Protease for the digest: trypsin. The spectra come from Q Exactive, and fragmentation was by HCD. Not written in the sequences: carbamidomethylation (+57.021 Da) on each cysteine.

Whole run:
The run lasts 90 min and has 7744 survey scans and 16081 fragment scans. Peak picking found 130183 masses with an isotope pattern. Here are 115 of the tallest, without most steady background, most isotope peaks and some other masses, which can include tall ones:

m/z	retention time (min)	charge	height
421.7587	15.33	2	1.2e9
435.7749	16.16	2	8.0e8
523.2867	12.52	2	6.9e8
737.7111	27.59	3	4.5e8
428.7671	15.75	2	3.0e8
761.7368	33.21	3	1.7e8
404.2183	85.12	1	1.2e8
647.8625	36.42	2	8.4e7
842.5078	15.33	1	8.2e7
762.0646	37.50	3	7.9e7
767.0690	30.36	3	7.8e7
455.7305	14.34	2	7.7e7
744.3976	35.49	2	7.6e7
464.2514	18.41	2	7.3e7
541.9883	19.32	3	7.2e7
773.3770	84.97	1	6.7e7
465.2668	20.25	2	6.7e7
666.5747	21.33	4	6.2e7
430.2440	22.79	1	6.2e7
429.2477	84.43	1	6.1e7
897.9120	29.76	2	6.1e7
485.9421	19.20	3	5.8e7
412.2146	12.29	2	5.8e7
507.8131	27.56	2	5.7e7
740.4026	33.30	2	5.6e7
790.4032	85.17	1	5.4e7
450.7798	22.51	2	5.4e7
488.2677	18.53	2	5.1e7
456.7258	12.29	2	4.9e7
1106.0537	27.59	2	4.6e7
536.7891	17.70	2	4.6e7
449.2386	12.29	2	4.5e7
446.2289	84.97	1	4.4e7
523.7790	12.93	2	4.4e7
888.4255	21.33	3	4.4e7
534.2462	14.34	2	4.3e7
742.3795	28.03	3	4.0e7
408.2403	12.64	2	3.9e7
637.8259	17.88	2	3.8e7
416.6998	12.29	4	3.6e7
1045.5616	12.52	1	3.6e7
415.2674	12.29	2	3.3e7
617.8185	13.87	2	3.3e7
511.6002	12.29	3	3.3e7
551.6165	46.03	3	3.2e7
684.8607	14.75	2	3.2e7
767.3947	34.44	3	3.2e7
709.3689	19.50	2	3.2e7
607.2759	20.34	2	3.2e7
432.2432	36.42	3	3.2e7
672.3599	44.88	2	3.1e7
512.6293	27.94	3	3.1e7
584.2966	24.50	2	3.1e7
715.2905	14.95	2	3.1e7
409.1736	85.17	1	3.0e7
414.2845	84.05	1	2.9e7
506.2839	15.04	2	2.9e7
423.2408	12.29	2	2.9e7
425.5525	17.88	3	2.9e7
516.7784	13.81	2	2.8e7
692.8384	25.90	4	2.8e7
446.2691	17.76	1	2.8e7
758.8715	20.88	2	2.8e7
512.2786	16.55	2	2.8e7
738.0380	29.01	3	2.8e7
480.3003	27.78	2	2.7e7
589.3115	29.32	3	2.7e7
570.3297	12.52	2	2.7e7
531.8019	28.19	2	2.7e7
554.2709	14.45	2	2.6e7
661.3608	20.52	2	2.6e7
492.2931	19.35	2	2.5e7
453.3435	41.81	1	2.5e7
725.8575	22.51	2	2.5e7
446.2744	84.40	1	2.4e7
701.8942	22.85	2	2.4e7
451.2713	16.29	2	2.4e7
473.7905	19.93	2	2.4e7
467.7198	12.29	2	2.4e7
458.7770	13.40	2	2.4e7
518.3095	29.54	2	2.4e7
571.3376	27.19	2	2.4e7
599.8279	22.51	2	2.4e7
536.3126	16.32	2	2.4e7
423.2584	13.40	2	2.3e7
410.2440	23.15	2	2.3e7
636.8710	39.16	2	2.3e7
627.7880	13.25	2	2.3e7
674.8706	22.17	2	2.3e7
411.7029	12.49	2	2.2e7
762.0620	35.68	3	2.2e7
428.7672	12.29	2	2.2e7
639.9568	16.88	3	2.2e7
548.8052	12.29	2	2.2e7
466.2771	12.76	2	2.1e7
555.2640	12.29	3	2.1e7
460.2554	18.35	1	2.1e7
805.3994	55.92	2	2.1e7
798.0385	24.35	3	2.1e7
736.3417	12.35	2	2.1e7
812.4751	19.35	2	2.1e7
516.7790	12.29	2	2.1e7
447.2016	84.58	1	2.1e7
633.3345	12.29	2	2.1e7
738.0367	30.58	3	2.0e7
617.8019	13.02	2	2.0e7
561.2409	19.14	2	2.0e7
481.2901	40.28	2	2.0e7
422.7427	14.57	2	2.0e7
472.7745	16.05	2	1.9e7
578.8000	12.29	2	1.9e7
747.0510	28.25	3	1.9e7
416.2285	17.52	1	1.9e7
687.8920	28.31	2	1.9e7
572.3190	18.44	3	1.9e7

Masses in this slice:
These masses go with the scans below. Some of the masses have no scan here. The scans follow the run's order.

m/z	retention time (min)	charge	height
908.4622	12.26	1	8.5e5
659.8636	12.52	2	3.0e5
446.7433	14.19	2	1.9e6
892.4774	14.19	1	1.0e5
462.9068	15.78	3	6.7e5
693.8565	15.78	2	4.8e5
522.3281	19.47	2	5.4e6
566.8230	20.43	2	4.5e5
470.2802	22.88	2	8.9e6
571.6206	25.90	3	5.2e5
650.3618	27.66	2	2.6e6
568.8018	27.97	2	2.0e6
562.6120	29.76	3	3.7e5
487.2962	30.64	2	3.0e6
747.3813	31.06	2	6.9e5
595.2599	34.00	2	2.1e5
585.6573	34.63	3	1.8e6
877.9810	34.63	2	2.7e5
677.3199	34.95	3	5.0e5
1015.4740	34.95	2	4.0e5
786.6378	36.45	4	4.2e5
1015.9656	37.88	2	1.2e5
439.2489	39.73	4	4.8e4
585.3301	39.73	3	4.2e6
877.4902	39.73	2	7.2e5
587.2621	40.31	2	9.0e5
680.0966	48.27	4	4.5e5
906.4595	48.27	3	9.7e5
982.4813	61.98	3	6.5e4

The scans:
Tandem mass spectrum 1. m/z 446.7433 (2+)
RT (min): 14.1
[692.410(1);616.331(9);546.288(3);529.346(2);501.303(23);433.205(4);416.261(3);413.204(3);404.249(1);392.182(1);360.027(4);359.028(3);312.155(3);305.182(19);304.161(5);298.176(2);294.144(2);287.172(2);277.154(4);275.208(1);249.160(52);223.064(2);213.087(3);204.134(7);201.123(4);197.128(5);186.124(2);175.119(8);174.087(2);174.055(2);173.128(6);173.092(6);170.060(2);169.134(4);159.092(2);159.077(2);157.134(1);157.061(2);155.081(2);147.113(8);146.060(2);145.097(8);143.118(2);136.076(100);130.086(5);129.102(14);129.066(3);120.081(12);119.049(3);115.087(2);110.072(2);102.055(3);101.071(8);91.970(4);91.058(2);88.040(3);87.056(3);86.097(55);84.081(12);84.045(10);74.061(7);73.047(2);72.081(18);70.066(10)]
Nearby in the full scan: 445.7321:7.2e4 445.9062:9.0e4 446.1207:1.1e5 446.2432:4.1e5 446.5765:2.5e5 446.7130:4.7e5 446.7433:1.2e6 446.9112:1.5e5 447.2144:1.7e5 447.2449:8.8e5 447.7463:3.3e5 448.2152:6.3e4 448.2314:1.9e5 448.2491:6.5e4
Peptide matches: {"YIDPVTGK": "99%"}
Labelled peaks: 70.07 (P immonium), 72.08 (V immonium), 74.06 (T immonium), 84.08 (K-NH3 immonium), 86.10 (L/I immonium), 88.04 (D immonium), 129.10 (y(1)-H2O), 130.09 (y(1)-NH3), 136.08 (Y immonium), 147.11 (y(1)), 159.08 (internal TG), 169.13 (internal PV-CO), 173.13 (internal VT-CO), 186.12 (y(2)-H2O), 197.13 (internal PV), 201.12 (internal VT), 204.13 (y(2)), 213.09 (internal DP), 249.16 (a(2)), 277.15 (b(2)), 287.17 (y(3)-H2O), 298.18 (internal PVT), 305.18 (y(3)), 312.16 (internal DPV), 392.18 (b(3)), 404.25 (y(4)), 413.20 (internal DPVT), 501.30 (y(5)), 616.33 (y(6))

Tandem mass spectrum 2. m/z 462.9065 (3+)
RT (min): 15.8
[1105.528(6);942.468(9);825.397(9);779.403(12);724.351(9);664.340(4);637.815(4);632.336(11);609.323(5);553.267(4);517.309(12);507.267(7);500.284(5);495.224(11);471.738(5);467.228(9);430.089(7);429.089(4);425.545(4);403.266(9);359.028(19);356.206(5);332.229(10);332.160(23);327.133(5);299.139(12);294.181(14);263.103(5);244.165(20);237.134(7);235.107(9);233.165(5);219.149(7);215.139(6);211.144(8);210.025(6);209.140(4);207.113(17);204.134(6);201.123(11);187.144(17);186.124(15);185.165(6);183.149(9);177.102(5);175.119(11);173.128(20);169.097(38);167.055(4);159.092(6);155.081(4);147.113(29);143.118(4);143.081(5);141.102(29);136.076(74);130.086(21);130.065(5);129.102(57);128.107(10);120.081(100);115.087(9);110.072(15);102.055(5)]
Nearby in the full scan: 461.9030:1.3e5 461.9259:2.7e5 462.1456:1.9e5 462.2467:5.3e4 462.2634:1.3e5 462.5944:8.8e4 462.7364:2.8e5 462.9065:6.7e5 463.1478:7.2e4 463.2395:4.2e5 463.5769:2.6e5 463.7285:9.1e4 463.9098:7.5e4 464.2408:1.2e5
Peptide matches: {"IPAYYFDNAGKK": "98%"}
Labelled peaks: 120.08 (F immonium), 129.10 (y(1)-H2O), 130.09 (y(1)-NH3), 136.08 (Y immonium), 147.11 (y(1)), 183.15 (a(2)), 211.14 (b(2)), 332.16 (internal PAY), 332.23 (y(3)), 403.27 (y(4)), 471.74 (y(8)++), 495.22 (internal PAYY), 500.28 (y(5)-NH3), 517.31 (y(5)), 553.27 (y(9)++), 632.34 (y(6)), 779.40 (y(7)), 942.47 (y(8)), 1105.53 (y(9))

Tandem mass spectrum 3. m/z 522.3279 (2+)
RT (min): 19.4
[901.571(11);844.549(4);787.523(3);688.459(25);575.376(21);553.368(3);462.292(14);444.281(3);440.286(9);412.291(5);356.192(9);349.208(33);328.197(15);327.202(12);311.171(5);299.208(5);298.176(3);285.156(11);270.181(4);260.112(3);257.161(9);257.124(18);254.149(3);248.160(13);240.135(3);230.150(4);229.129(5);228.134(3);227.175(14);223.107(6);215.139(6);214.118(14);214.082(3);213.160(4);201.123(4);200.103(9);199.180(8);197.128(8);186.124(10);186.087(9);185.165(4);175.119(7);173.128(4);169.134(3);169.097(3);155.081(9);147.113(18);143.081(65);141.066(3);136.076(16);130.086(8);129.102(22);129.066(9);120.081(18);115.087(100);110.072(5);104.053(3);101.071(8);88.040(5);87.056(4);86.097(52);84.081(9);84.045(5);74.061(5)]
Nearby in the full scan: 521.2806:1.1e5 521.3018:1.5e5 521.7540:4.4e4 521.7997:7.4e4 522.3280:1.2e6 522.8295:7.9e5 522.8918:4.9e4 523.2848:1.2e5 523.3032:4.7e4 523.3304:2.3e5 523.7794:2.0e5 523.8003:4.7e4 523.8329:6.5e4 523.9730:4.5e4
Peptide matches: {"AAGGVILITTK": "99%"}
Labelled peaks: 74.06 (T immonium), 84.08 (K-NH3 immonium), 86.10 (L/I immonium), 101.07 (internal AG-CO), 115.09 (a(2)), 129.07 (internal AG), 129.10 (y(1)-H2O), 130.09 (y(1)-NH3), 143.08 (b(2)), 147.11 (y(1)), 185.17 (internal VI-CO), 186.09 (internal AGG), 197.13 (internal IT-H2O), 199.18 (internal IL-CO), 200.10 (b(3)), 213.16 (internal VI), 214.12 (internal GGV), 215.14 (internal IT), 227.18 (internal IL), 229.13 (a(4)), 230.15 (y(2)-H2O), 248.16 (y(2)), 257.12 (b(4)), 270.18 (internal GVI), 285.16 (internal AGGV), 327.20 (internal GGVI), 328.20 (a(5)), 349.21 (y(3)), 356.19 (b(5)), 444.28 (y(4)-H2O), 462.29 (y(4)), 575.38 (y(5)), 688.46 (y(6)), 787.52 (y(7)), 844.55 (y(8)), 901.57 (y(9))

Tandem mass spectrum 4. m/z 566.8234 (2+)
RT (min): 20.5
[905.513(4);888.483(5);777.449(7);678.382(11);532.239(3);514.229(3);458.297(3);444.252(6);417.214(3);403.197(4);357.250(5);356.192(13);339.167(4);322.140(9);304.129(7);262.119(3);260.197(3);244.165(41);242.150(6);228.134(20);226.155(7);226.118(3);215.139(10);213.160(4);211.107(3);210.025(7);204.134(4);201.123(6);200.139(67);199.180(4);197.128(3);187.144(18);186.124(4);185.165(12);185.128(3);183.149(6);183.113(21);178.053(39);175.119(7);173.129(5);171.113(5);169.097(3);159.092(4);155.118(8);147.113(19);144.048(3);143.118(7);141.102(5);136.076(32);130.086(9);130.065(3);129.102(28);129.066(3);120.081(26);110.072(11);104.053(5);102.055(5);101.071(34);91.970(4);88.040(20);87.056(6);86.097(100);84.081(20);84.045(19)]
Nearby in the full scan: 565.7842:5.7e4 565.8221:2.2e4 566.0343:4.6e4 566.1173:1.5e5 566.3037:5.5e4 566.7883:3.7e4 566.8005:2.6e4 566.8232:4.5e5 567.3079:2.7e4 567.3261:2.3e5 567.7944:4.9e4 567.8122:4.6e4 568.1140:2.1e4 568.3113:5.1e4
Peptide matches: {"NLQVGYTLPK": "99%"}
Labelled peaks: 84.05 (Q-NH3 immonium), 84.08 (K-NH3 immonium), 86.10 (L/I immonium), 87.06 (a(1)), 101.07 (Q immonium), 129.10 (y(1)-H2O), 130.09 (y(1)-NH3), 136.08 (Y immonium), 147.11 (y(1)), 187.14 (internal TL-CO), 197.13 (internal TL-H2O), 200.14 (a(2)), 211.11 (b(2)-NH3), 215.14 (internal TL), 226.16 (y(2)-H2O), 228.13 (b(2)), 242.15 (internal LQ), 244.17 (y(2)), 304.13 (internal GYT-H2O), 322.14 (internal GYT), 339.17 (b(3)-NH3), 356.19 (b(3)), 357.25 (y(3)), 444.25 (y(8)-H2O++), 458.30 (y(4)), 678.38 (y(6)), 777.45 (y(7)), 888.48 (y(8)-NH3), 905.51 (y(8))

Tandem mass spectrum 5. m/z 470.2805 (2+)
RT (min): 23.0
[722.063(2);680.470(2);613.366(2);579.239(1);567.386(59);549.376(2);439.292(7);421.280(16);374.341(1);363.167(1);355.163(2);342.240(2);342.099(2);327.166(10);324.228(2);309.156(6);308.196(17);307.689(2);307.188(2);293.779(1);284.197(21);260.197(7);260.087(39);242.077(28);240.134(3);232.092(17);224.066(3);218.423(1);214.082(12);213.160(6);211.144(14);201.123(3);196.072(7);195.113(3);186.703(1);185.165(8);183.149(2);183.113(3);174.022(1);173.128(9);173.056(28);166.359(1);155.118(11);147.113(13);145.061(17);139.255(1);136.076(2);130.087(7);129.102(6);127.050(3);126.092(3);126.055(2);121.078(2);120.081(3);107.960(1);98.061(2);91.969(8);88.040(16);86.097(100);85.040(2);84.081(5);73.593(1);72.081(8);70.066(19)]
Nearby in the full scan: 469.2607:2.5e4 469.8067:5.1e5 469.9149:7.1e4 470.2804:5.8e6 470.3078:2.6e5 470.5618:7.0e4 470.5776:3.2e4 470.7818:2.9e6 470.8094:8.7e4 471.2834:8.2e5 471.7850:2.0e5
Peptide matches: {"DGSLPPIIK": "70%", "something else": "30%"}
Labelled peaks: 70.07 (P immonium), 84.08 (K-NH3 immonium), 86.10 (L/I immonium), 88.04 (a(1)), 129.10 (y(1)-H2O), 130.09 (y(1)-NH3), 145.06 (a(2)), 147.11 (y(1)), 173.06 (b(2)), 173.13 (internal SL-CO), 183.11 (internal SL-H2O), 183.15 (internal LP-CO), 195.11 (internal PP), 201.12 (internal SL), 211.14 (internal LP), 232.09 (a(3)), 242.08 (b(3)-H2O), 260.09 (b(3)), 260.20 (y(2)), 284.20 (y(5)++), 308.20 (internal LPP), 324.23 (internal PII), 355.16 (b(4)-H2O), 421.28 (internal LPPI), 567.39 (y(5)), 680.47 (y(6))

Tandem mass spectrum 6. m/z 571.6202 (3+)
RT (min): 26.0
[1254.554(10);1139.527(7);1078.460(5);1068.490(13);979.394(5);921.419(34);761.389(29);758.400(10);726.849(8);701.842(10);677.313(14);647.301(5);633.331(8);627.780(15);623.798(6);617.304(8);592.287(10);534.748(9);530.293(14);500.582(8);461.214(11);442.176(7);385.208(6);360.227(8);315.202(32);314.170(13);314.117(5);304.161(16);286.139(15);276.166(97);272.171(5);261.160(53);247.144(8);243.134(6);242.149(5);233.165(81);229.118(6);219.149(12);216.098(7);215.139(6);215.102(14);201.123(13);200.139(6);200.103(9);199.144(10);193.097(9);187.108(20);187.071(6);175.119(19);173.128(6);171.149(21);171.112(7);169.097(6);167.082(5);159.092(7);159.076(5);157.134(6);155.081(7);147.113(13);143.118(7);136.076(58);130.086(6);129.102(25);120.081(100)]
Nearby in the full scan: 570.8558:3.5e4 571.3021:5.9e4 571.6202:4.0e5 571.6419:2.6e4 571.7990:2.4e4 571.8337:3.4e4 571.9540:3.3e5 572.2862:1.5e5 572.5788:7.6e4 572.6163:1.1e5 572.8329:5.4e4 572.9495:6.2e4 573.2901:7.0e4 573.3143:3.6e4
Peptide matches: {"LFVVDAFCGANKDTR": "99%"}
Labelled peaks: 120.08 (F immonium), 159.08 (internal DA-CO), 171.15 (internal VV-CO), 175.12 (y(1)), 187.07 (internal DA), 187.11 (internal VD-CO), 199.14 (internal VV), 215.10 (internal VD), 219.15 (internal FV-CO), 233.17 (a(2)), 247.14 (internal FV), 261.16 (b(2)), 276.17 (y(2)), 286.14 (internal VDA), 314.17 (internal VVD), 360.23 (b(3)), 385.21 (internal VVDA), 461.21 (y(8)++), 534.75 (y(9)++), 627.78 (y(11)++), 633.33 (y(5)), 677.31 (y(12)++), 726.85 (y(13)++), 761.39 (y(7)), 921.42 (y(8)), 1068.49 (y(9)), 1139.53 (y(10)), 1254.55 (y(11))

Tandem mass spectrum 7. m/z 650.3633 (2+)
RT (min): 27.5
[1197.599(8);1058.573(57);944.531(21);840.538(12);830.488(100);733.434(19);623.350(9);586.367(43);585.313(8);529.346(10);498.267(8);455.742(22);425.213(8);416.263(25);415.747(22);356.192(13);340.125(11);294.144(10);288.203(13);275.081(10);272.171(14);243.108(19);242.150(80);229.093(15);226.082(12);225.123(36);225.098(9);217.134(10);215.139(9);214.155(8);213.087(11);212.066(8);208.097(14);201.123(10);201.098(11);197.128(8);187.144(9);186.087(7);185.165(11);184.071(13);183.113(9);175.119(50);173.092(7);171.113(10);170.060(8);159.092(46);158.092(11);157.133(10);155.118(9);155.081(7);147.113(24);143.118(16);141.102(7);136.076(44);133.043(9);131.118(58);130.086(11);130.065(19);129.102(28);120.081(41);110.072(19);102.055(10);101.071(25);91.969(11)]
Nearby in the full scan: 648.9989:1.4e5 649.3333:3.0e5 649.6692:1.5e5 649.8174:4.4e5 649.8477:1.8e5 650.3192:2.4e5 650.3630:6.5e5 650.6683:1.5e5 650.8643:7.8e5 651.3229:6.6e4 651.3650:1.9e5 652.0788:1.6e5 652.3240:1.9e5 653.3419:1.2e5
Peptide matches: {"IQNNPFGIQIR": "99%"}
Labelled peaks: 101.07 (Q immonium), 120.08 (F immonium), 143.12 (internal GI-CO), 158.09 (y(1)-NH3), 171.11 (internal GI), 175.12 (y(1)), 201.10 (internal NN-CO), 214.16 (a(2)), 225.12 (b(2)-NH3), 229.09 (internal NN), 242.15 (b(2)), 243.11 (internal QN), 288.20 (y(2)), 356.19 (b(3)), 415.75 (y(7)++), 416.26 (y(3)), 529.35 (y(4)), 586.37 (y(5)), 733.43 (y(6)), 830.49 (y(7)), 944.53 (y(8)), 1058.57 (y(9))

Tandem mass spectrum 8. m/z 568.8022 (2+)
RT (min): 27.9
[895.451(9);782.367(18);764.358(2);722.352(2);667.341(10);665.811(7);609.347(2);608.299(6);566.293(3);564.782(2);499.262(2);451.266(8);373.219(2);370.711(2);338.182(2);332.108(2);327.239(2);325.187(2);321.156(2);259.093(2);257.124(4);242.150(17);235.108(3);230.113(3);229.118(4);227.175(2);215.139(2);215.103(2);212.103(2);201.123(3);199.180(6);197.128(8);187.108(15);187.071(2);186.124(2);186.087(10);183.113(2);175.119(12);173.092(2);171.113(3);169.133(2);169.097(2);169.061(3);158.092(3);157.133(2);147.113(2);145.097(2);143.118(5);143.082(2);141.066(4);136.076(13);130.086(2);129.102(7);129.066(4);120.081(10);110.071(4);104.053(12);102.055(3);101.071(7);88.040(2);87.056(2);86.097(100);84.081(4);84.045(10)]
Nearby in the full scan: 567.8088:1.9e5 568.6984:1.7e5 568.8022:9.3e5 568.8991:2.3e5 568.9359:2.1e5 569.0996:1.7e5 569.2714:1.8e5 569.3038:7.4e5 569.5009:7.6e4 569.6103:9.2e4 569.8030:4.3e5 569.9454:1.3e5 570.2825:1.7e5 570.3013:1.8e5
Peptide matches: {"AGLLDTDLYR": "99%"}
Labelled peaks: 86.10 (L/I immonium), 88.04 (D immonium), 101.07 (a(2)), 129.07 (b(2)), 136.08 (Y immonium), 143.12 (internal GL-CO), 158.09 (y(1)-NH3), 171.11 (internal GL), 175.12 (y(1)), 199.18 (internal LL-CO), 201.12 (internal LD-CO), 227.18 (internal LL), 229.12 (internal LD), 242.15 (b(3)), 321.16 (y(2)-NH3), 332.11 (internal DTD), 338.18 (y(2)), 451.27 (y(3)), 566.29 (y(4)), 667.34 (y(5)), 764.36 (y(6)-H2O), 782.37 (y(6)), 895.45 (y(7))

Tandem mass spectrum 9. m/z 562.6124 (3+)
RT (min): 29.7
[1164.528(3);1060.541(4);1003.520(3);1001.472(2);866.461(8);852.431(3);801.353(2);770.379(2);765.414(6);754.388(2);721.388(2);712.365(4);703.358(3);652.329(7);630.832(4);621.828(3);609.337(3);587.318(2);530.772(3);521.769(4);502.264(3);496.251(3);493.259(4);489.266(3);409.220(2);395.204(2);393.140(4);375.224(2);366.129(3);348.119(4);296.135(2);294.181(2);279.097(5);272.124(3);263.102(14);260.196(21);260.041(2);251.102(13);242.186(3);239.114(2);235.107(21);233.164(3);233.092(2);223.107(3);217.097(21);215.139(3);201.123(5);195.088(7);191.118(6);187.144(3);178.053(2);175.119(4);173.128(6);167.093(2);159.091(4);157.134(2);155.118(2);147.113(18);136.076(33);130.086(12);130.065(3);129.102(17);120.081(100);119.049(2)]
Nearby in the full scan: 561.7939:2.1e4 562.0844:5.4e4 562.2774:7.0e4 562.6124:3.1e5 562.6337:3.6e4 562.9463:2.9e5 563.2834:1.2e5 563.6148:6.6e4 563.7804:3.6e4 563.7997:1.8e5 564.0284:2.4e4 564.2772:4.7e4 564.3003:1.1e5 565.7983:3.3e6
Peptide matches: {"FDYSLGHTIYNDLK": "99%"}
Labelled peaks: 120.08 (F immonium), 129.10 (y(1)-H2O), 130.09 (y(1)-NH3), 136.08 (Y immonium), 147.11 (y(1)), 167.09 (internal GH-CO), 173.13 (internal SL-CO), 187.14 (internal TI-CO), 195.09 (internal GH), 201.12 (internal SL), 215.14 (internal TI), 223.11 (internal YS-CO), 233.09 (internal YS-H2O), 235.11 (a(2)), 239.11 (internal HT), 242.19 (y(2)-H2O), 251.10 (internal YS), 260.20 (y(2)), 263.10 (b(2)), 279.10 (internal DY), 296.14 (internal GHT), 348.12 (internal DYS-H2O), 366.13 (internal DYS), 375.22 (y(3)), 393.14 (internal YND), 395.20 (internal SLGH), 409.22 (internal LGHT), 489.27 (y(4)), 493.26 (y(8)-H2O++), 502.26 (y(8)++), 521.77 (y(9)-H2O++), 530.77 (y(9)++), 587.32 (y(10)++), 621.83 (y(11)-H2O++), 630.83 (y(11)++), 652.33 (y(5)), 703.36 (y(12)-H2O++), 712.37 (y(12)++), 765.41 (y(6)), 866.46 (y(7)), 1003.52 (y(8)), 1060.54 (y(9))

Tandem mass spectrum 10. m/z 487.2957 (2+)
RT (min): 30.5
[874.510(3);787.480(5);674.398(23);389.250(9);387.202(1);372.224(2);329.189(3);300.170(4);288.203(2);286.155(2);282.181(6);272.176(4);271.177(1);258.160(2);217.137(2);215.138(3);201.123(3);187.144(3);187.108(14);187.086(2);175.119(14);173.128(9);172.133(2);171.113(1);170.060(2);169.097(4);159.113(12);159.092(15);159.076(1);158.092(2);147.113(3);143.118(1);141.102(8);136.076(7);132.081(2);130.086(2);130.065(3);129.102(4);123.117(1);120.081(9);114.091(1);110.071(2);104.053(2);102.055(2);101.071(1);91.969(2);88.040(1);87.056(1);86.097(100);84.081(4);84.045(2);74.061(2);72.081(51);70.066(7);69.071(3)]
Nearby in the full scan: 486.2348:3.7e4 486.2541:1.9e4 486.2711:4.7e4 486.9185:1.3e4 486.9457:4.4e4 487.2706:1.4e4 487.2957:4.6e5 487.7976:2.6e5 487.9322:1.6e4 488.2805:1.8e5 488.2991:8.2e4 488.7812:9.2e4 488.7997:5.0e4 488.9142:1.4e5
Peptide matches: {"VSIWVTLR": "99%"}
Labelled peaks: 72.08 (V immonium), 74.06 (T immonium), 86.10 (L/I immonium), 158.09 (y(1)-NH3), 159.09 (W immonium), 159.11 (a(2)), 169.10 (b(2)-H2O), 173.13 (internal SI-CO), 175.12 (y(1)), 187.11 (b(2)), 187.14 (internal TL-CO), 201.12 (internal SI), 215.14 (internal TL), 258.16 (internal WV-CO), 271.18 (y(2)-NH3), 272.18 (internal IW-CO), 282.18 (b(3)-H2O), 286.16 (internal WV), 288.20 (y(2)), 300.17 (internal IW), 329.19 (y(5)-NH3++), 372.22 (y(3)-NH3), 387.20 (internal SIW), 389.25 (y(3)), 674.40 (y(5)), 787.48 (y(6)), 874.51 (y(7))

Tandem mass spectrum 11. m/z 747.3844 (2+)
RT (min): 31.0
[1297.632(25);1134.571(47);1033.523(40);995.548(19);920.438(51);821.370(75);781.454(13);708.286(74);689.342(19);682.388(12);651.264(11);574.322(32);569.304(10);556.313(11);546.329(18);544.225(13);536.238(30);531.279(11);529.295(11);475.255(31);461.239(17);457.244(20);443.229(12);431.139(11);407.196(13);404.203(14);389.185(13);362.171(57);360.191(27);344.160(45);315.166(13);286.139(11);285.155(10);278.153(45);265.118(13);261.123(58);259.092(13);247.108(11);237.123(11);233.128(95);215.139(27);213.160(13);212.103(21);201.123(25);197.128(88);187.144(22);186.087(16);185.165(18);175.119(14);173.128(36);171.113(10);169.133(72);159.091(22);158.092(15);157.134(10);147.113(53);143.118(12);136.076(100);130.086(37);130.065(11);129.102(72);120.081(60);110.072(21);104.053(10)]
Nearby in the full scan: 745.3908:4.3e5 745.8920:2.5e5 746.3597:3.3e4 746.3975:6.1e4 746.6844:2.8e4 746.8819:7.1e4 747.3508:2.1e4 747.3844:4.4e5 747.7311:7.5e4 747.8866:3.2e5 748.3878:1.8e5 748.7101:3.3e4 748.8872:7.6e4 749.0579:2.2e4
Peptide matches: {"VPYTLVLGDEEMK": "99%"}
Labelled peaks: 104.05 (M immonium), 129.10 (y(1)-H2O), 130.09 (y(1)-NH3), 136.08 (Y immonium), 143.12 (internal LG-CO), 147.11 (y(1)), 169.13 (a(2)), 171.11 (internal LG), 185.17 (internal LV-CO), 187.14 (internal TL-CO), 197.13 (b(2)), 213.16 (internal LV), 215.14 (internal TL), 237.12 (internal YT-CO), 247.11 (internal YT-H2O), 259.09 (internal EE), 261.12 (y(2)-NH3), 265.12 (internal YT), 278.15 (y(2)), 286.14 (internal LGD), 344.16 (internal PYT-H2O), 360.19 (b(3)), 362.17 (internal PYT), 389.19 (y(3)-H2O), 407.20 (y(3)), 431.14 (internal GDEE), 443.23 (b(4)-H2O), 461.24 (b(4)), 475.26 (internal PYTL), 536.24 (y(4)), 546.33 (a(5)), 556.31 (b(5)-H2O), 574.32 (b(5)), 651.26 (y(5)), 708.29 (y(6)), 821.37 (y(7)), 920.44 (y(8)), 1033.52 (y(9)), 1134.57 (y(10)), 1297.63 (y(11))

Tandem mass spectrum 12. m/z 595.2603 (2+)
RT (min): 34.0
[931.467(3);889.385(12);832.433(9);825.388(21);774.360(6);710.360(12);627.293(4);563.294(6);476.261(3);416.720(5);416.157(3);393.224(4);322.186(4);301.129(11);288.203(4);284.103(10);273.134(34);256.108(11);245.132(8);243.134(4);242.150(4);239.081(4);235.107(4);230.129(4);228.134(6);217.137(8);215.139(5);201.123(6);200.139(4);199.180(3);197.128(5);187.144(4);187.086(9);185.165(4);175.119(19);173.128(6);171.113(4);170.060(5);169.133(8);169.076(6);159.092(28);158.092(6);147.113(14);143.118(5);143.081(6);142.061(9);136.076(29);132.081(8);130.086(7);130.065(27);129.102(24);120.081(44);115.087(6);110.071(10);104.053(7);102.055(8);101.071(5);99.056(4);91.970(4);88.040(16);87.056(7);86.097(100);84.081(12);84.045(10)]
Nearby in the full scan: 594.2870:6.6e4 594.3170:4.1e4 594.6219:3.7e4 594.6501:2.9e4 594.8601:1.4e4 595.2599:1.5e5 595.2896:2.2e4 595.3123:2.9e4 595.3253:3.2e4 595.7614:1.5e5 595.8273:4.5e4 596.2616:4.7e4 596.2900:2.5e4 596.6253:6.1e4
Peptide matches: {"NWDFSM(ox)AFR": "98%"}
Labelled peaks: 87.06 (a(1)), 88.04 (D immonium), 104.05 (M immonium), 120.08 (F immonium), 158.09 (y(1)-NH3), 159.09 (W immonium), 175.12 (y(1)), 273.13 (a(2)), 284.10 (b(2)-NH3), 301.13 (b(2)), 322.19 (y(2)), 393.22 (y(3)), 416.16 (b(3)), 476.26 (y(4)-CH4SO), 563.29 (y(5)-CH4SO), 627.29 (y(5)), 710.36 (y(6)-CH4SO), 774.36 (y(6)), 825.39 (y(7)-CH4SO), 889.39 (y(7))

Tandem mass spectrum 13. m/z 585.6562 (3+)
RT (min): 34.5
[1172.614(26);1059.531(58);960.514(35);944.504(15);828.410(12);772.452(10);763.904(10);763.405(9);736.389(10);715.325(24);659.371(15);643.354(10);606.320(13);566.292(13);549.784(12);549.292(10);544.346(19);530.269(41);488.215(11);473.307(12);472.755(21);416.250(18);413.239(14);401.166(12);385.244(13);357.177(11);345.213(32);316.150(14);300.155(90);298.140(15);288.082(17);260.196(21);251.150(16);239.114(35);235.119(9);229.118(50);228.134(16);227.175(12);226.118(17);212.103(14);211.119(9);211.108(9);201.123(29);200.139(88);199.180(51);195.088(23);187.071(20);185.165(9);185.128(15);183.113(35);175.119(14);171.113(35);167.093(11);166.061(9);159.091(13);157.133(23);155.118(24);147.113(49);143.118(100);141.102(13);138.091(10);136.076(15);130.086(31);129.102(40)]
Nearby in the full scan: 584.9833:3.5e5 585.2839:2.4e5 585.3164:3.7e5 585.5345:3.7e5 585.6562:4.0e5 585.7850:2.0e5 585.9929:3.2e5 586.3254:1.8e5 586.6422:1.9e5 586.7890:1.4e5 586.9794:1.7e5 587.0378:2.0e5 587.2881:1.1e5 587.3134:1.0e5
Peptide matches: {"GIIDAILN(deam)GDIDKAPTK": "99%"}
Labelled peaks: 129.10 (y(1)-H2O), 130.09 (y(1)-NH3), 143.12 (a(2)), 147.11 (y(1)), 171.11 (b(2)), 288.08 (internal N(deam)GD), 300.16 (internal IDA), 345.21 (y(3)), 401.17 (internal LN(deam)GD), 413.24 (internal IIDA), 416.25 (y(4)), 472.76 (y(9)++), 530.27 (y(10)++), 544.35 (y(5)), 643.35 (y(12)++), 659.37 (y(6)), 736.39 (y(14)++), 772.45 (y(7)), 944.50 (y(9)), 1059.53 (y(10)), 1172.61 (y(11))

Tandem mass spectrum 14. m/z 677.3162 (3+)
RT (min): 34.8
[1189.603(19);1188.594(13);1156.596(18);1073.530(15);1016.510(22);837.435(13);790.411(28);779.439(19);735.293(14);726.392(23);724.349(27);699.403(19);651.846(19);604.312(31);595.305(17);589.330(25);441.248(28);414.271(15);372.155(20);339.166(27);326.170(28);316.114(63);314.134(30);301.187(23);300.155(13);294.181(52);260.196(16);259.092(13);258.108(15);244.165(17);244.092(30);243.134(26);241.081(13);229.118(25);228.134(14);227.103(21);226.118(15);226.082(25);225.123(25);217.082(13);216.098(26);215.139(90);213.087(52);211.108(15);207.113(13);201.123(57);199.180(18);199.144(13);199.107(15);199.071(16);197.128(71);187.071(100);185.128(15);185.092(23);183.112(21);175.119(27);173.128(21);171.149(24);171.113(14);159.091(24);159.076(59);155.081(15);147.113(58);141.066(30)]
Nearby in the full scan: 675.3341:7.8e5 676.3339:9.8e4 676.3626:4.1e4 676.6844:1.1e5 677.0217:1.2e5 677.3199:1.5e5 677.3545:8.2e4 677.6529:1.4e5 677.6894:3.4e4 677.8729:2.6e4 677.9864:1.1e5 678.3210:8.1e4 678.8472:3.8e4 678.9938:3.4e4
Peptide matches: {"GEEITPDTNGPESVYFFK": "99%"}
Labelled peaks: 147.11 (y(1)), 159.08 (a(2)), 187.07 (b(2)), 294.18 (y(2)), 314.13 (internal TPD), 316.11 (b(3)), 441.25 (y(3)), 604.31 (y(4)), 790.41 (y(6)), 1016.51 (y(8)), 1073.53 (y(9))

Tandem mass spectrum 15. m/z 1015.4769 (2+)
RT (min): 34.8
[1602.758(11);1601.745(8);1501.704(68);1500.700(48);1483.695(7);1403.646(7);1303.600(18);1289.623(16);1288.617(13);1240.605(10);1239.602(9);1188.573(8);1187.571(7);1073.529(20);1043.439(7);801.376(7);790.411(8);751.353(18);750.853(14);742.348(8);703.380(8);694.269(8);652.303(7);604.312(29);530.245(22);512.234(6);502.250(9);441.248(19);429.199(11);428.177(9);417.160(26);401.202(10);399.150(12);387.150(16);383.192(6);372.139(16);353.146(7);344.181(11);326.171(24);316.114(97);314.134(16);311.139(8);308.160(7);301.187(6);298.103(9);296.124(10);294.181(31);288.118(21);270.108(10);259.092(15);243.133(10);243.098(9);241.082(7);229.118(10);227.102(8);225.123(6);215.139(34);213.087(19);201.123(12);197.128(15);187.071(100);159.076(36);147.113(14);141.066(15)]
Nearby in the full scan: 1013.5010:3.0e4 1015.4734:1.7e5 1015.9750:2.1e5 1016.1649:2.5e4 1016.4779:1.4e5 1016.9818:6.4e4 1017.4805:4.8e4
The same neutral mass as scan 14, at another charge and at about the same time. Recurring here: that scan's b(2), b(3), y(1), y(2), y(3), y(4), y(6) and y(9).
Peptide matches: {"GEEITPDTNGPESVYFFK": "99%"}
Labelled peaks: 147.11 (y(1)), 159.08 (a(2)), 187.07 (b(2)), 197.13 (internal IT-H2O), 213.09 (internal PD), 215.14 (internal IT), 225.12 (internal EI-H2O), 227.10 (internal PE), 241.08 (internal EE-H2O), 243.13 (internal EI), 259.09 (internal EE), 288.12 (a(3)), 294.18 (y(2)), 296.12 (internal TPD-H2O), 298.10 (b(3)-H2O), 311.14 (internal YF), 314.13 (internal TPD), 316.11 (b(3)), 326.17 (internal EIT-H2O), 344.18 (internal EIT), 401.20 (a(4)), 428.18 (internal PDTN), 429.20 (b(4)), 441.25 (y(3)), 502.25 (a(5)), 512.23 (b(5)-H2O), 530.25 (b(5)), 604.31 (y(4)), 703.38 (y(5)), 750.85 (y(13)++), 751.35 (y(13)++ M+1), 790.41 (y(6)), 801.38 (y(14)++), 1073.53 (y(9)), 1187.57 (y(10)), 1188.57 (y(10) M+1), 1288.62 (y(11)), 1289.62 (y(11) M+1), 1403.65 (y(12)), 1500.70 (y(13)), 1501.70 (y(13) M+1), 1601.75 (y(14)), 1602.76 (y(14) M+1)

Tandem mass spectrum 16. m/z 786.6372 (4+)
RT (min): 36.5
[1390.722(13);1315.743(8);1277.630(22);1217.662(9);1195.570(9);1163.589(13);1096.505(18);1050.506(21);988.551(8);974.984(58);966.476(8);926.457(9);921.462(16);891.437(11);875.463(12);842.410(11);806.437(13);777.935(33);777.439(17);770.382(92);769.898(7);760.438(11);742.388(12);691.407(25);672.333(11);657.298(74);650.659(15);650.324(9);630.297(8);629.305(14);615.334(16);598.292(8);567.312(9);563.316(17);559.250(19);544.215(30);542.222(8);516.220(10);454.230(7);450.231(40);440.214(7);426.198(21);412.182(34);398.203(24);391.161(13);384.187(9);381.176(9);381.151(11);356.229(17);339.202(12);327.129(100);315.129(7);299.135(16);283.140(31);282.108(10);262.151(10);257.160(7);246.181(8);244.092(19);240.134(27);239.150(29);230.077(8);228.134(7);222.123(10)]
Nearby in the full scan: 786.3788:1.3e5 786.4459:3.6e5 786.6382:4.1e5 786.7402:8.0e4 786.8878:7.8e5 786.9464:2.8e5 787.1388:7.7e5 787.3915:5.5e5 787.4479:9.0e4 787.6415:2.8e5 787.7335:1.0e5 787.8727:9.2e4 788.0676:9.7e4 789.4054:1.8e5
Peptide matches: {"AHGDYILPDNVPANEFLNLEDDKISTSR": "99%"}
Labelled peaks: 228.13 (internal LN), 230.08 (internal DN), 244.09 (internal NE), 262.15 (y(2)), 283.14 (internal PAN), 315.13 (internal ANE), 327.13 (internal PDN), 381.15 (b(4)), 391.16 (internal NEF), 412.18 (internal PANE), 426.20 (internal PDNV), 440.21 (internal LPDN), 450.23 (y(4)), 516.22 (a(5)), 544.22 (b(5)), 559.25 (internal PANEF), 563.32 (y(5)), 598.29 (b(11)++), 629.31 (a(6)), 650.32 (y(17)+++), 650.66 (y(17)+++ M+1), 657.30 (b(6)), 672.33 (internal PANEFL), 691.41 (y(6)), 742.39 (a(7)), 770.38 (b(7)), 806.44 (y(7)), 921.46 (y(8)), 926.46 (y(16)++), 966.48 (y(17)-NH3++), 974.98 (y(17)++), 1050.51 (y(9)), 1096.51 (b(10)), 1163.59 (y(10)), 1195.57 (b(11)), 1277.63 (y(11)), 1390.72 (y(12))
Probably co-isolated: QKVDLLDAAQMLVK, 2+, precursor 786.45. Ions: 246.18 (y(2)), 257.16 (b(2)), 356.23 (b(3)), 760.44 (y(7)), 875.46 (y(8)), 988.55 (y(9))

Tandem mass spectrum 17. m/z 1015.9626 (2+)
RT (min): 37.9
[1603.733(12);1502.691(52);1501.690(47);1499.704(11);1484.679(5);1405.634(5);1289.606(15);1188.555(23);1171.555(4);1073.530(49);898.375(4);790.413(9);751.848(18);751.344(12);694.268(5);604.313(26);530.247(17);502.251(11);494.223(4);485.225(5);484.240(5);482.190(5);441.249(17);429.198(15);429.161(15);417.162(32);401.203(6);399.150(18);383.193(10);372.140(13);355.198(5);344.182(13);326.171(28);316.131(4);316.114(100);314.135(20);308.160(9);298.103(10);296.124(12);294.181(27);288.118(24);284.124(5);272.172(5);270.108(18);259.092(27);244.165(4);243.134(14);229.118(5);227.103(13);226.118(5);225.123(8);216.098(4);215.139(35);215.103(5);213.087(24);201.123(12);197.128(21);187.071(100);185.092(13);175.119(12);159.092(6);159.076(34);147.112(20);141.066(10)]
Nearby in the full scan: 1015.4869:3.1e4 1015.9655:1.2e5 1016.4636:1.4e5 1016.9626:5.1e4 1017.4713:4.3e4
Compared with scan 15, the neutral mass is about 0.97 Da heavier. The peaks in common include scan 15's b(4), b(5), y(1), y(2), y(3), y(4), y(6) and y(9). Shifted by that mass, divided by the ion's charge: scan 15's y(10) to 1188.56, y(11) to 1289.61, y(13) to 1501.69, y(13)++ to 751.34.
Peptide matches: {"GEEITPDTN(deam)GPESVYFFK": "99%"}
Labelled peaks: 147.11 (y(1)), 159.08 (a(2)), 185.09 (internal PD-CO), 187.07 (b(2)), 197.13 (internal IT-H2O), 213.09 (internal PD), 215.14 (internal IT), 225.12 (internal EI-H2O), 227.10 (internal PE), 243.13 (internal EI), 259.09 (internal EE), 270.11 (internal N(deam)GP), 284.12 (internal GPE), 288.12 (a(3)), 294.18 (y(2)), 296.12 (internal TPD-H2O), 298.10 (b(3)-H2O), 314.14 (internal TPD), 316.11 (b(3)), 326.17 (internal EIT-H2O), 344.18 (internal EIT), 399.15 (internal N(deam)GPE), 401.20 (a(4)), 429.16 (internal PDTN(deam)), 429.20 (b(4)), 441.25 (y(3)), 502.25 (a(5)), 530.25 (b(5)), 604.31 (y(4)), 751.34 (y(13)++), 751.85 (y(13)++ M+1), 790.41 (y(6)), 1073.53 (y(9)), 1188.56 (y(10)), 1289.61 (y(11)), 1501.69 (y(13)), 1502.69 (y(13) M+1)

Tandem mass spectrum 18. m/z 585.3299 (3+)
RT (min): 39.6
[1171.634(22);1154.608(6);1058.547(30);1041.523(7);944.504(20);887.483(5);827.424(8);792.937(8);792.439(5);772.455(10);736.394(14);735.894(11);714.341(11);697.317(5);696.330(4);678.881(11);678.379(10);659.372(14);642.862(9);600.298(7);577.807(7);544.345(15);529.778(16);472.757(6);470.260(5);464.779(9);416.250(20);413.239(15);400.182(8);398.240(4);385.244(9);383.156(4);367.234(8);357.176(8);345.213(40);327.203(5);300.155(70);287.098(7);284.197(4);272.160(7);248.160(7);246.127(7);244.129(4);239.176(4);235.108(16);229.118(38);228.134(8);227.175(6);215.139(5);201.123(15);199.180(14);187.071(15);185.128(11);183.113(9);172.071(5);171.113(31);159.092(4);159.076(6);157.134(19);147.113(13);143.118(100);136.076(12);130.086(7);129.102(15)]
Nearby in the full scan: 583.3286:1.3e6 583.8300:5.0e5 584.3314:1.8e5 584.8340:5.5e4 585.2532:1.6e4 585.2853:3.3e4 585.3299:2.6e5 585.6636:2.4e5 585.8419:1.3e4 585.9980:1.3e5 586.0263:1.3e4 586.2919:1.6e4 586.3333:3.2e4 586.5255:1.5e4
Relative to scan 13, the neutral mass is about 0.98 Da lighter. The peaks in common include scan 13's y(1), y(3), y(4), y(5), y(6), y(7), y(9) and y(9)++. Shifted by that mass, divided by the ion's charge: that scan's y(10) to 1058.55, y(10)++ to 529.78, y(11) to 1171.63, y(12)++ to 642.86, y(14)++ to 735.89.
Peptide matches: {"GIIDAILNGDIDKAPTK": "99%"}
Labelled peaks: 129.10 (y(1)-H2O), 130.09 (y(1)-NH3), 143.12 (a(2)), 147.11 (y(1)), 157.13 (internal AI-CO), 159.08 (internal DA-CO), 171.11 (b(2)), 172.07 (internal NG), 185.13 (internal AI), 187.07 (internal DA), 199.18 (internal II-CO), 201.12 (internal ID-CO), 227.18 (internal II), 228.13 (internal LN), 229.12 (internal ID), 244.13 (internal DK), 248.16 (y(2)), 284.20 (b(3)), 287.10 (internal NGD), 300.16 (internal IDA), 327.20 (y(3)-H2O), 345.21 (y(3)), 398.24 (y(4)-H2O), 400.18 (internal LNGD), 413.24 (internal IIDA), 416.25 (y(4)), 470.26 (b(5)), 472.76 (y(9)++), 529.78 (y(10)++), 544.35 (y(5)), 577.81 (y(11)-NH3++), 642.86 (y(12)++), 659.37 (y(6)), 678.38 (y(13)++), 678.88 (y(13)++ M+1), 735.89 (y(14)++), 736.39 (y(14)++ M+1), 772.46 (y(7)), 792.44 (y(15)++), 792.94 (y(15)++ M+1), 887.48 (y(8)), 944.50 (y(9)), 1041.52 (y(10)-NH3), 1058.55 (y(10)), 1154.61 (y(11)-NH3), 1171.63 (y(11))

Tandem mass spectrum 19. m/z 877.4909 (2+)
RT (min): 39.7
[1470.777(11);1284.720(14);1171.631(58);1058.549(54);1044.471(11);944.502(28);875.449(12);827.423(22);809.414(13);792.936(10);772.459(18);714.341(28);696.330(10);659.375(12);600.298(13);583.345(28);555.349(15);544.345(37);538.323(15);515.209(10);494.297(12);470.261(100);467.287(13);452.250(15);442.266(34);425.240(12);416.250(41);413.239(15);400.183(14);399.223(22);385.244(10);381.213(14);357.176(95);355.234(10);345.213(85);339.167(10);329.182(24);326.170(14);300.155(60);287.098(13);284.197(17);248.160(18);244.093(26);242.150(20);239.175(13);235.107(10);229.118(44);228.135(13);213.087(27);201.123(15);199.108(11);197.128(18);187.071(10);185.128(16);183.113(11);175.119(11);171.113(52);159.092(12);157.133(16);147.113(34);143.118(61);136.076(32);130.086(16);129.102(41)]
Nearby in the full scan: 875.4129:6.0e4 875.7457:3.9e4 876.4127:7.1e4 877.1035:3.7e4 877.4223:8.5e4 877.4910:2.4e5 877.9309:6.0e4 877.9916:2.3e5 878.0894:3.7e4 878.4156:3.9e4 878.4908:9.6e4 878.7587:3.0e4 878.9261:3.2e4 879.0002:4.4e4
Same neutral mass as scan 18, at another charge and at about the same time. Recurring here: scan 18's y(3), y(4), y(5), y(6), y(7), y(9), y(10) and y(11).
Peptide matches: {"GIIDAILNGDIDKAPTK": "99%"}
Labelled peaks: 129.10 (y(1)-H2O), 130.09 (y(1)-NH3), 143.12 (a(2)), 147.11 (y(1)), 157.13 (internal AI-CO), 171.11 (b(2)), 185.13 (internal AI), 187.07 (internal DA), 199.11 (internal PT), 201.12 (internal ID-CO), 228.14 (internal LN), 229.12 (internal ID), 248.16 (y(2)), 284.20 (b(3)), 287.10 (internal NGD), 300.16 (internal IDA), 345.21 (y(3)), 381.21 (b(4)-H2O), 399.22 (b(4)), 400.18 (internal LNGD), 413.24 (internal IIDA), 416.25 (y(4)), 442.27 (a(5)), 452.25 (b(5)-H2O), 470.26 (b(5)), 544.35 (y(5)), 555.35 (a(6)), 583.35 (b(6)), 659.38 (y(6)), 772.46 (y(7)), 944.50 (y(9)), 1058.55 (y(10)), 1171.63 (y(11)), 1284.72 (y(12)), 1470.78 (y(14))

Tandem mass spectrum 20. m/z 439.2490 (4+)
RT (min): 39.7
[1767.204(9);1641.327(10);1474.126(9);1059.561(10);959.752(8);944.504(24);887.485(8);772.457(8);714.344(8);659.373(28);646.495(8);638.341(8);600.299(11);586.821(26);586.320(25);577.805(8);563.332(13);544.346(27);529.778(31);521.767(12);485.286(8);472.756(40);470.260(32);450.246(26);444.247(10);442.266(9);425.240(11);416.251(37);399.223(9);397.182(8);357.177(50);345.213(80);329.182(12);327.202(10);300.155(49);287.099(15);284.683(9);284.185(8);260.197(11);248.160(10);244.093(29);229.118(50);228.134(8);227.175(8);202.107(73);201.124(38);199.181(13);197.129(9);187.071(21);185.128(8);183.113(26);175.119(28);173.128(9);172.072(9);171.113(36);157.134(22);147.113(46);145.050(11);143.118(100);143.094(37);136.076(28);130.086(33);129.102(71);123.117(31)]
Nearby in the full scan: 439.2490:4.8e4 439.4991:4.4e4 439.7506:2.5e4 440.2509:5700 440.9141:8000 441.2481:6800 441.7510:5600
The same neutral mass as scan 19, at another charge and at about the same time. Recurring here: that scan's y(1), y(2), y(3), y(4), y(5), y(6), y(7) and y(9).
Peptide matches: {"GIIDAILNGDIDKAPTK": "99%"}
Labelled peaks: 129.10 (y(1)-H2O), 130.09 (y(1)-NH3), 143.12 (a(2)), 147.11 (y(1)), 157.13 (internal AI-CO), 171.11 (b(2)), 172.07 (internal NG), 185.13 (internal AI), 187.07 (internal DA), 199.18 (internal II-CO), 201.12 (internal ID-CO), 227.18 (internal II), 228.13 (internal LN), 229.12 (internal ID), 248.16 (y(2)), 287.10 (internal NGD), 300.16 (internal IDA), 327.20 (y(3)-H2O), 345.21 (y(3)), 399.22 (b(4)), 416.25 (y(4)), 442.27 (a(5)), 444.25 (y(8)++), 470.26 (b(5)), 472.76 (y(9)++), 529.78 (y(10)++), 544.35 (y(5)), 577.81 (y(11)-NH3++), 586.32 (y(11)++), 586.82 (y(11)++ M+1), 659.37 (y(6)), 772.46 (y(7)), 887.49 (y(8)), 944.50 (y(9))

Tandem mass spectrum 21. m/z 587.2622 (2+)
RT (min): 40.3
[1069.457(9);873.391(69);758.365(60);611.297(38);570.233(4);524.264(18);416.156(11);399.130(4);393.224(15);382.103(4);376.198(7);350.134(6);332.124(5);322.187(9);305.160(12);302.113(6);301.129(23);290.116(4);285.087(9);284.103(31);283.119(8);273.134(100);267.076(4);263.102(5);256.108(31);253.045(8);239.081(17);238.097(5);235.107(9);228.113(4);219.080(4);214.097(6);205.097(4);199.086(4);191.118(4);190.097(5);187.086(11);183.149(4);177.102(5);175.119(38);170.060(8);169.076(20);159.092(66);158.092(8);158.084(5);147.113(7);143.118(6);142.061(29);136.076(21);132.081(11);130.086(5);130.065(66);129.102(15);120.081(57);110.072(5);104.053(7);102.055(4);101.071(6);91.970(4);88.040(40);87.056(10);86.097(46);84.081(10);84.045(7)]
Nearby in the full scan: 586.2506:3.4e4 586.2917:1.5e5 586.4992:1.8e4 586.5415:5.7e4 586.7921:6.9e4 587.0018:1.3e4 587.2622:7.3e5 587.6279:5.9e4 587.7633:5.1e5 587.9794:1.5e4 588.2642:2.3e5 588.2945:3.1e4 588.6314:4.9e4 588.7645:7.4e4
Relative to scan 12, the neutral mass is about 16.00 Da lighter. Recurring here: scan 12's b(2), b(3), y(1), y(2) and y(3). Moved by the same mass: that scan's y(5) to 611.30, y(6) to 758.37, y(7) to 873.39.
Peptide matches: {"NWDFSMAFR": "99%"}
Labelled peaks: 87.06 (a(1)), 88.04 (D immonium), 104.05 (M immonium), 120.08 (F immonium), 158.09 (y(1)-NH3), 159.09 (W immonium), 175.12 (y(1)), 219.08 (internal SM), 235.11 (internal FS), 263.10 (internal DF), 273.13 (a(2)), 283.12 (b(2)-H2O), 284.10 (b(2)-NH3), 290.12 (internal SMA), 301.13 (b(2)), 302.11 (internal WD), 305.16 (y(2)-NH3), 322.19 (y(2)), 332.12 (internal DFS-H2O), 350.13 (internal DFS), 376.20 (y(3)-NH3), 393.22 (y(3)), 399.13 (b(3)-NH3), 416.16 (b(3)), 524.26 (y(4)), 611.30 (y(5)), 758.37 (y(6)), 873.39 (y(7))

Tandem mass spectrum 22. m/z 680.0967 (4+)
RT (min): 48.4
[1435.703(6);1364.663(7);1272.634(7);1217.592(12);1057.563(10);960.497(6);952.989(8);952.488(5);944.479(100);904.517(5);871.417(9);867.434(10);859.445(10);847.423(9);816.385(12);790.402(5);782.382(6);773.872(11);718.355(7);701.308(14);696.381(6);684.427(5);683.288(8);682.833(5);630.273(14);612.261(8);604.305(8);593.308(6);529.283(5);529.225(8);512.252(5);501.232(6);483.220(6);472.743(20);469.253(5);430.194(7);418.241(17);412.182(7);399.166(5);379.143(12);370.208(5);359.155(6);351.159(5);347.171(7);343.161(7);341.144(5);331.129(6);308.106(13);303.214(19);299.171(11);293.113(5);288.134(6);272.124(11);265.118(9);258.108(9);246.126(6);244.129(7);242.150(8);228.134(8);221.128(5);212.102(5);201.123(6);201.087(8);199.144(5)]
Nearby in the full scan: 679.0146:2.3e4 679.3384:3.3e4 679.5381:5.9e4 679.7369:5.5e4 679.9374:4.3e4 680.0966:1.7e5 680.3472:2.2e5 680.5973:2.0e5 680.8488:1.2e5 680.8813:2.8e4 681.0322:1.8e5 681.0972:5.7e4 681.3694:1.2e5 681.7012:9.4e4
Peptide matches: {"TAADAAEAIGIGLQAFCIPGSVADDRK": "99%"}
Labelled peaks: 201.09 (internal AE), 228.13 (internal GIG), 242.15 (internal LQ), 244.13 (b(3)), 258.11 (internal AAD), 272.12 (internal AAE), 299.17 (internal GLQ), 303.21 (y(2)), 308.11 (internal FC), 341.14 (b(4)-H2O), 343.16 (internal AAEA), 347.17 (internal QAF), 359.16 (b(4)), 370.21 (internal GLQA), 379.14 (internal AFC), 412.18 (b(5)-H2O), 418.24 (y(3)), 430.19 (b(5)), 472.74 (y(9)++), 483.22 (b(6)-H2O), 501.23 (b(6)), 529.28 (y(10)++), 604.31 (y(5)), 612.26 (b(7)-H2O), 630.27 (b(7)), 682.83 (y(12)++), 701.31 (b(8)), 718.36 (y(13)++), 773.87 (y(14)-NH3++), 782.38 (y(14)++), 790.40 (y(7)), 847.42 (y(8)), 867.43 (y(16)++), 871.42 (b(10)), 944.48 (y(9)), 952.49 (y(18)++), 952.99 (y(18)++ M+1), 1057.56 (y(10)), 1217.59 (y(11)), 1364.66 (y(12)), 1435.70 (y(13))

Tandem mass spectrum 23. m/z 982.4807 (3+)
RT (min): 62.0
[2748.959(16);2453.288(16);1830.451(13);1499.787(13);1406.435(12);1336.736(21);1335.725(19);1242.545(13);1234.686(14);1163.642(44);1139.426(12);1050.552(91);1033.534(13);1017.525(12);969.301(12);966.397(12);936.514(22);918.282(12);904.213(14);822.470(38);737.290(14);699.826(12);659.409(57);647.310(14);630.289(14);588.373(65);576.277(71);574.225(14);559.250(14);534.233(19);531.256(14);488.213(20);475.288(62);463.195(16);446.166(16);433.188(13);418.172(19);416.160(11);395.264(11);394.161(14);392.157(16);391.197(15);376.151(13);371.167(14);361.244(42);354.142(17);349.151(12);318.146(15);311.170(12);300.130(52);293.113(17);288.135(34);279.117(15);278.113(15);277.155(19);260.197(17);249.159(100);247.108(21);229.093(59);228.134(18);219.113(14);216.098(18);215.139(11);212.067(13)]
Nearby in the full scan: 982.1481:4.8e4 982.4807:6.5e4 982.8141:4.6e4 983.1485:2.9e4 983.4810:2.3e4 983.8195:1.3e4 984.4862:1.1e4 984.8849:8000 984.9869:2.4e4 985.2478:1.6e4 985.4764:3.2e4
Peptide matches: {"YINNAAGYYETWYTALNNYALNTLK at M+1": "99%"}
Labelled peaks: 215.14 (internal TL), 216.10 (internal NT), 228.13 (internal IN), 229.09 (internal NN), 249.16 (a(2)), 260.20 (y(2)), 277.16 (b(2)), 278.11 (internal NY), 288.14 (internal TW), 293.11 (internal YE), 300.13 (internal NNA), 349.15 (internal NYA), 361.24 (y(3)), 371.17 (internal NNAA), 376.15 (internal YET-H2O), 391.20 (b(3)), 392.16 (internal NNY), 394.16 (internal YET), 463.20 (internal NNYA), 475.29 (y(4)), 488.21 (b(4)-NH3), 559.25 (b(5)-NH3), 576.28 (b(5)), 588.37 (y(5)), 630.29 (b(6)-NH3), 647.31 (b(6)), 659.41 (y(6)), 822.47 (y(7)), 936.51 (y(8)), 1033.53 (y(9)-NH3), 1050.55 (y(9)), 1163.64 (y(10)), 1234.69 (y(11)), 1242.55 (b(11)-H2O), 1335.73 (y(12)), 1336.74 (y(12) M+1)

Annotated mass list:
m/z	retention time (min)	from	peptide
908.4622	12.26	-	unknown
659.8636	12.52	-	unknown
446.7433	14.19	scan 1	YIDPVTGK
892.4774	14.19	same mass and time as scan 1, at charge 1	YIDPVTGK
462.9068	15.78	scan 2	IPAYYFDNAGKK
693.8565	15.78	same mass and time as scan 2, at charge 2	IPAYYFDNAGKK
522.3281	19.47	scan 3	AAGGVILITTK
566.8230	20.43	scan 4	NLQVGYTLPK
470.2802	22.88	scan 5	DGSLPPIIK (uncertain)
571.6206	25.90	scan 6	LFVVDAFCGANKDTR
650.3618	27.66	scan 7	IQNNPFGIQIR
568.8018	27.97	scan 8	AGLLDTDLYR
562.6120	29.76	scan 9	FDYSLGHTIYNDLK
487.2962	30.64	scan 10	VSIWVTLR
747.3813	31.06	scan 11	VPYTLVLGDEEMK
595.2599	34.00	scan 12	NWDFSM(ox)AFR
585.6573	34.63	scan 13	GIIDAILN(deam)GDIDKAPTK
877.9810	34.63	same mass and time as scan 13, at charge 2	GIIDAILN(deam)GDIDKAPTK
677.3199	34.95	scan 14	GEEITPDTNGPESVYFFK
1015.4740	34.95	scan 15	GEEITPDTNGPESVYFFK
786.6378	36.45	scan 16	AHGDYILPDNVPANEFLNLEDDKISTSR
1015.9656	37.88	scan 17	GEEITPDTN(deam)GPESVYFFK
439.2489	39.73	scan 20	GIIDAILNGDIDKAPTK
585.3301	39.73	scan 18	GIIDAILNGDIDKAPTK
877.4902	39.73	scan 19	GIIDAILNGDIDKAPTK
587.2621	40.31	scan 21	NWDFSMAFR
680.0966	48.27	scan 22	TAADAAEAIGIGLQAFCIPGSVADDRK
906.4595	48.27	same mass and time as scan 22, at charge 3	TAADAAEAIGIGLQAFCIPGSVADDRK
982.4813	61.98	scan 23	YINNAAGYYETWYTALNNYALNTLK at M+1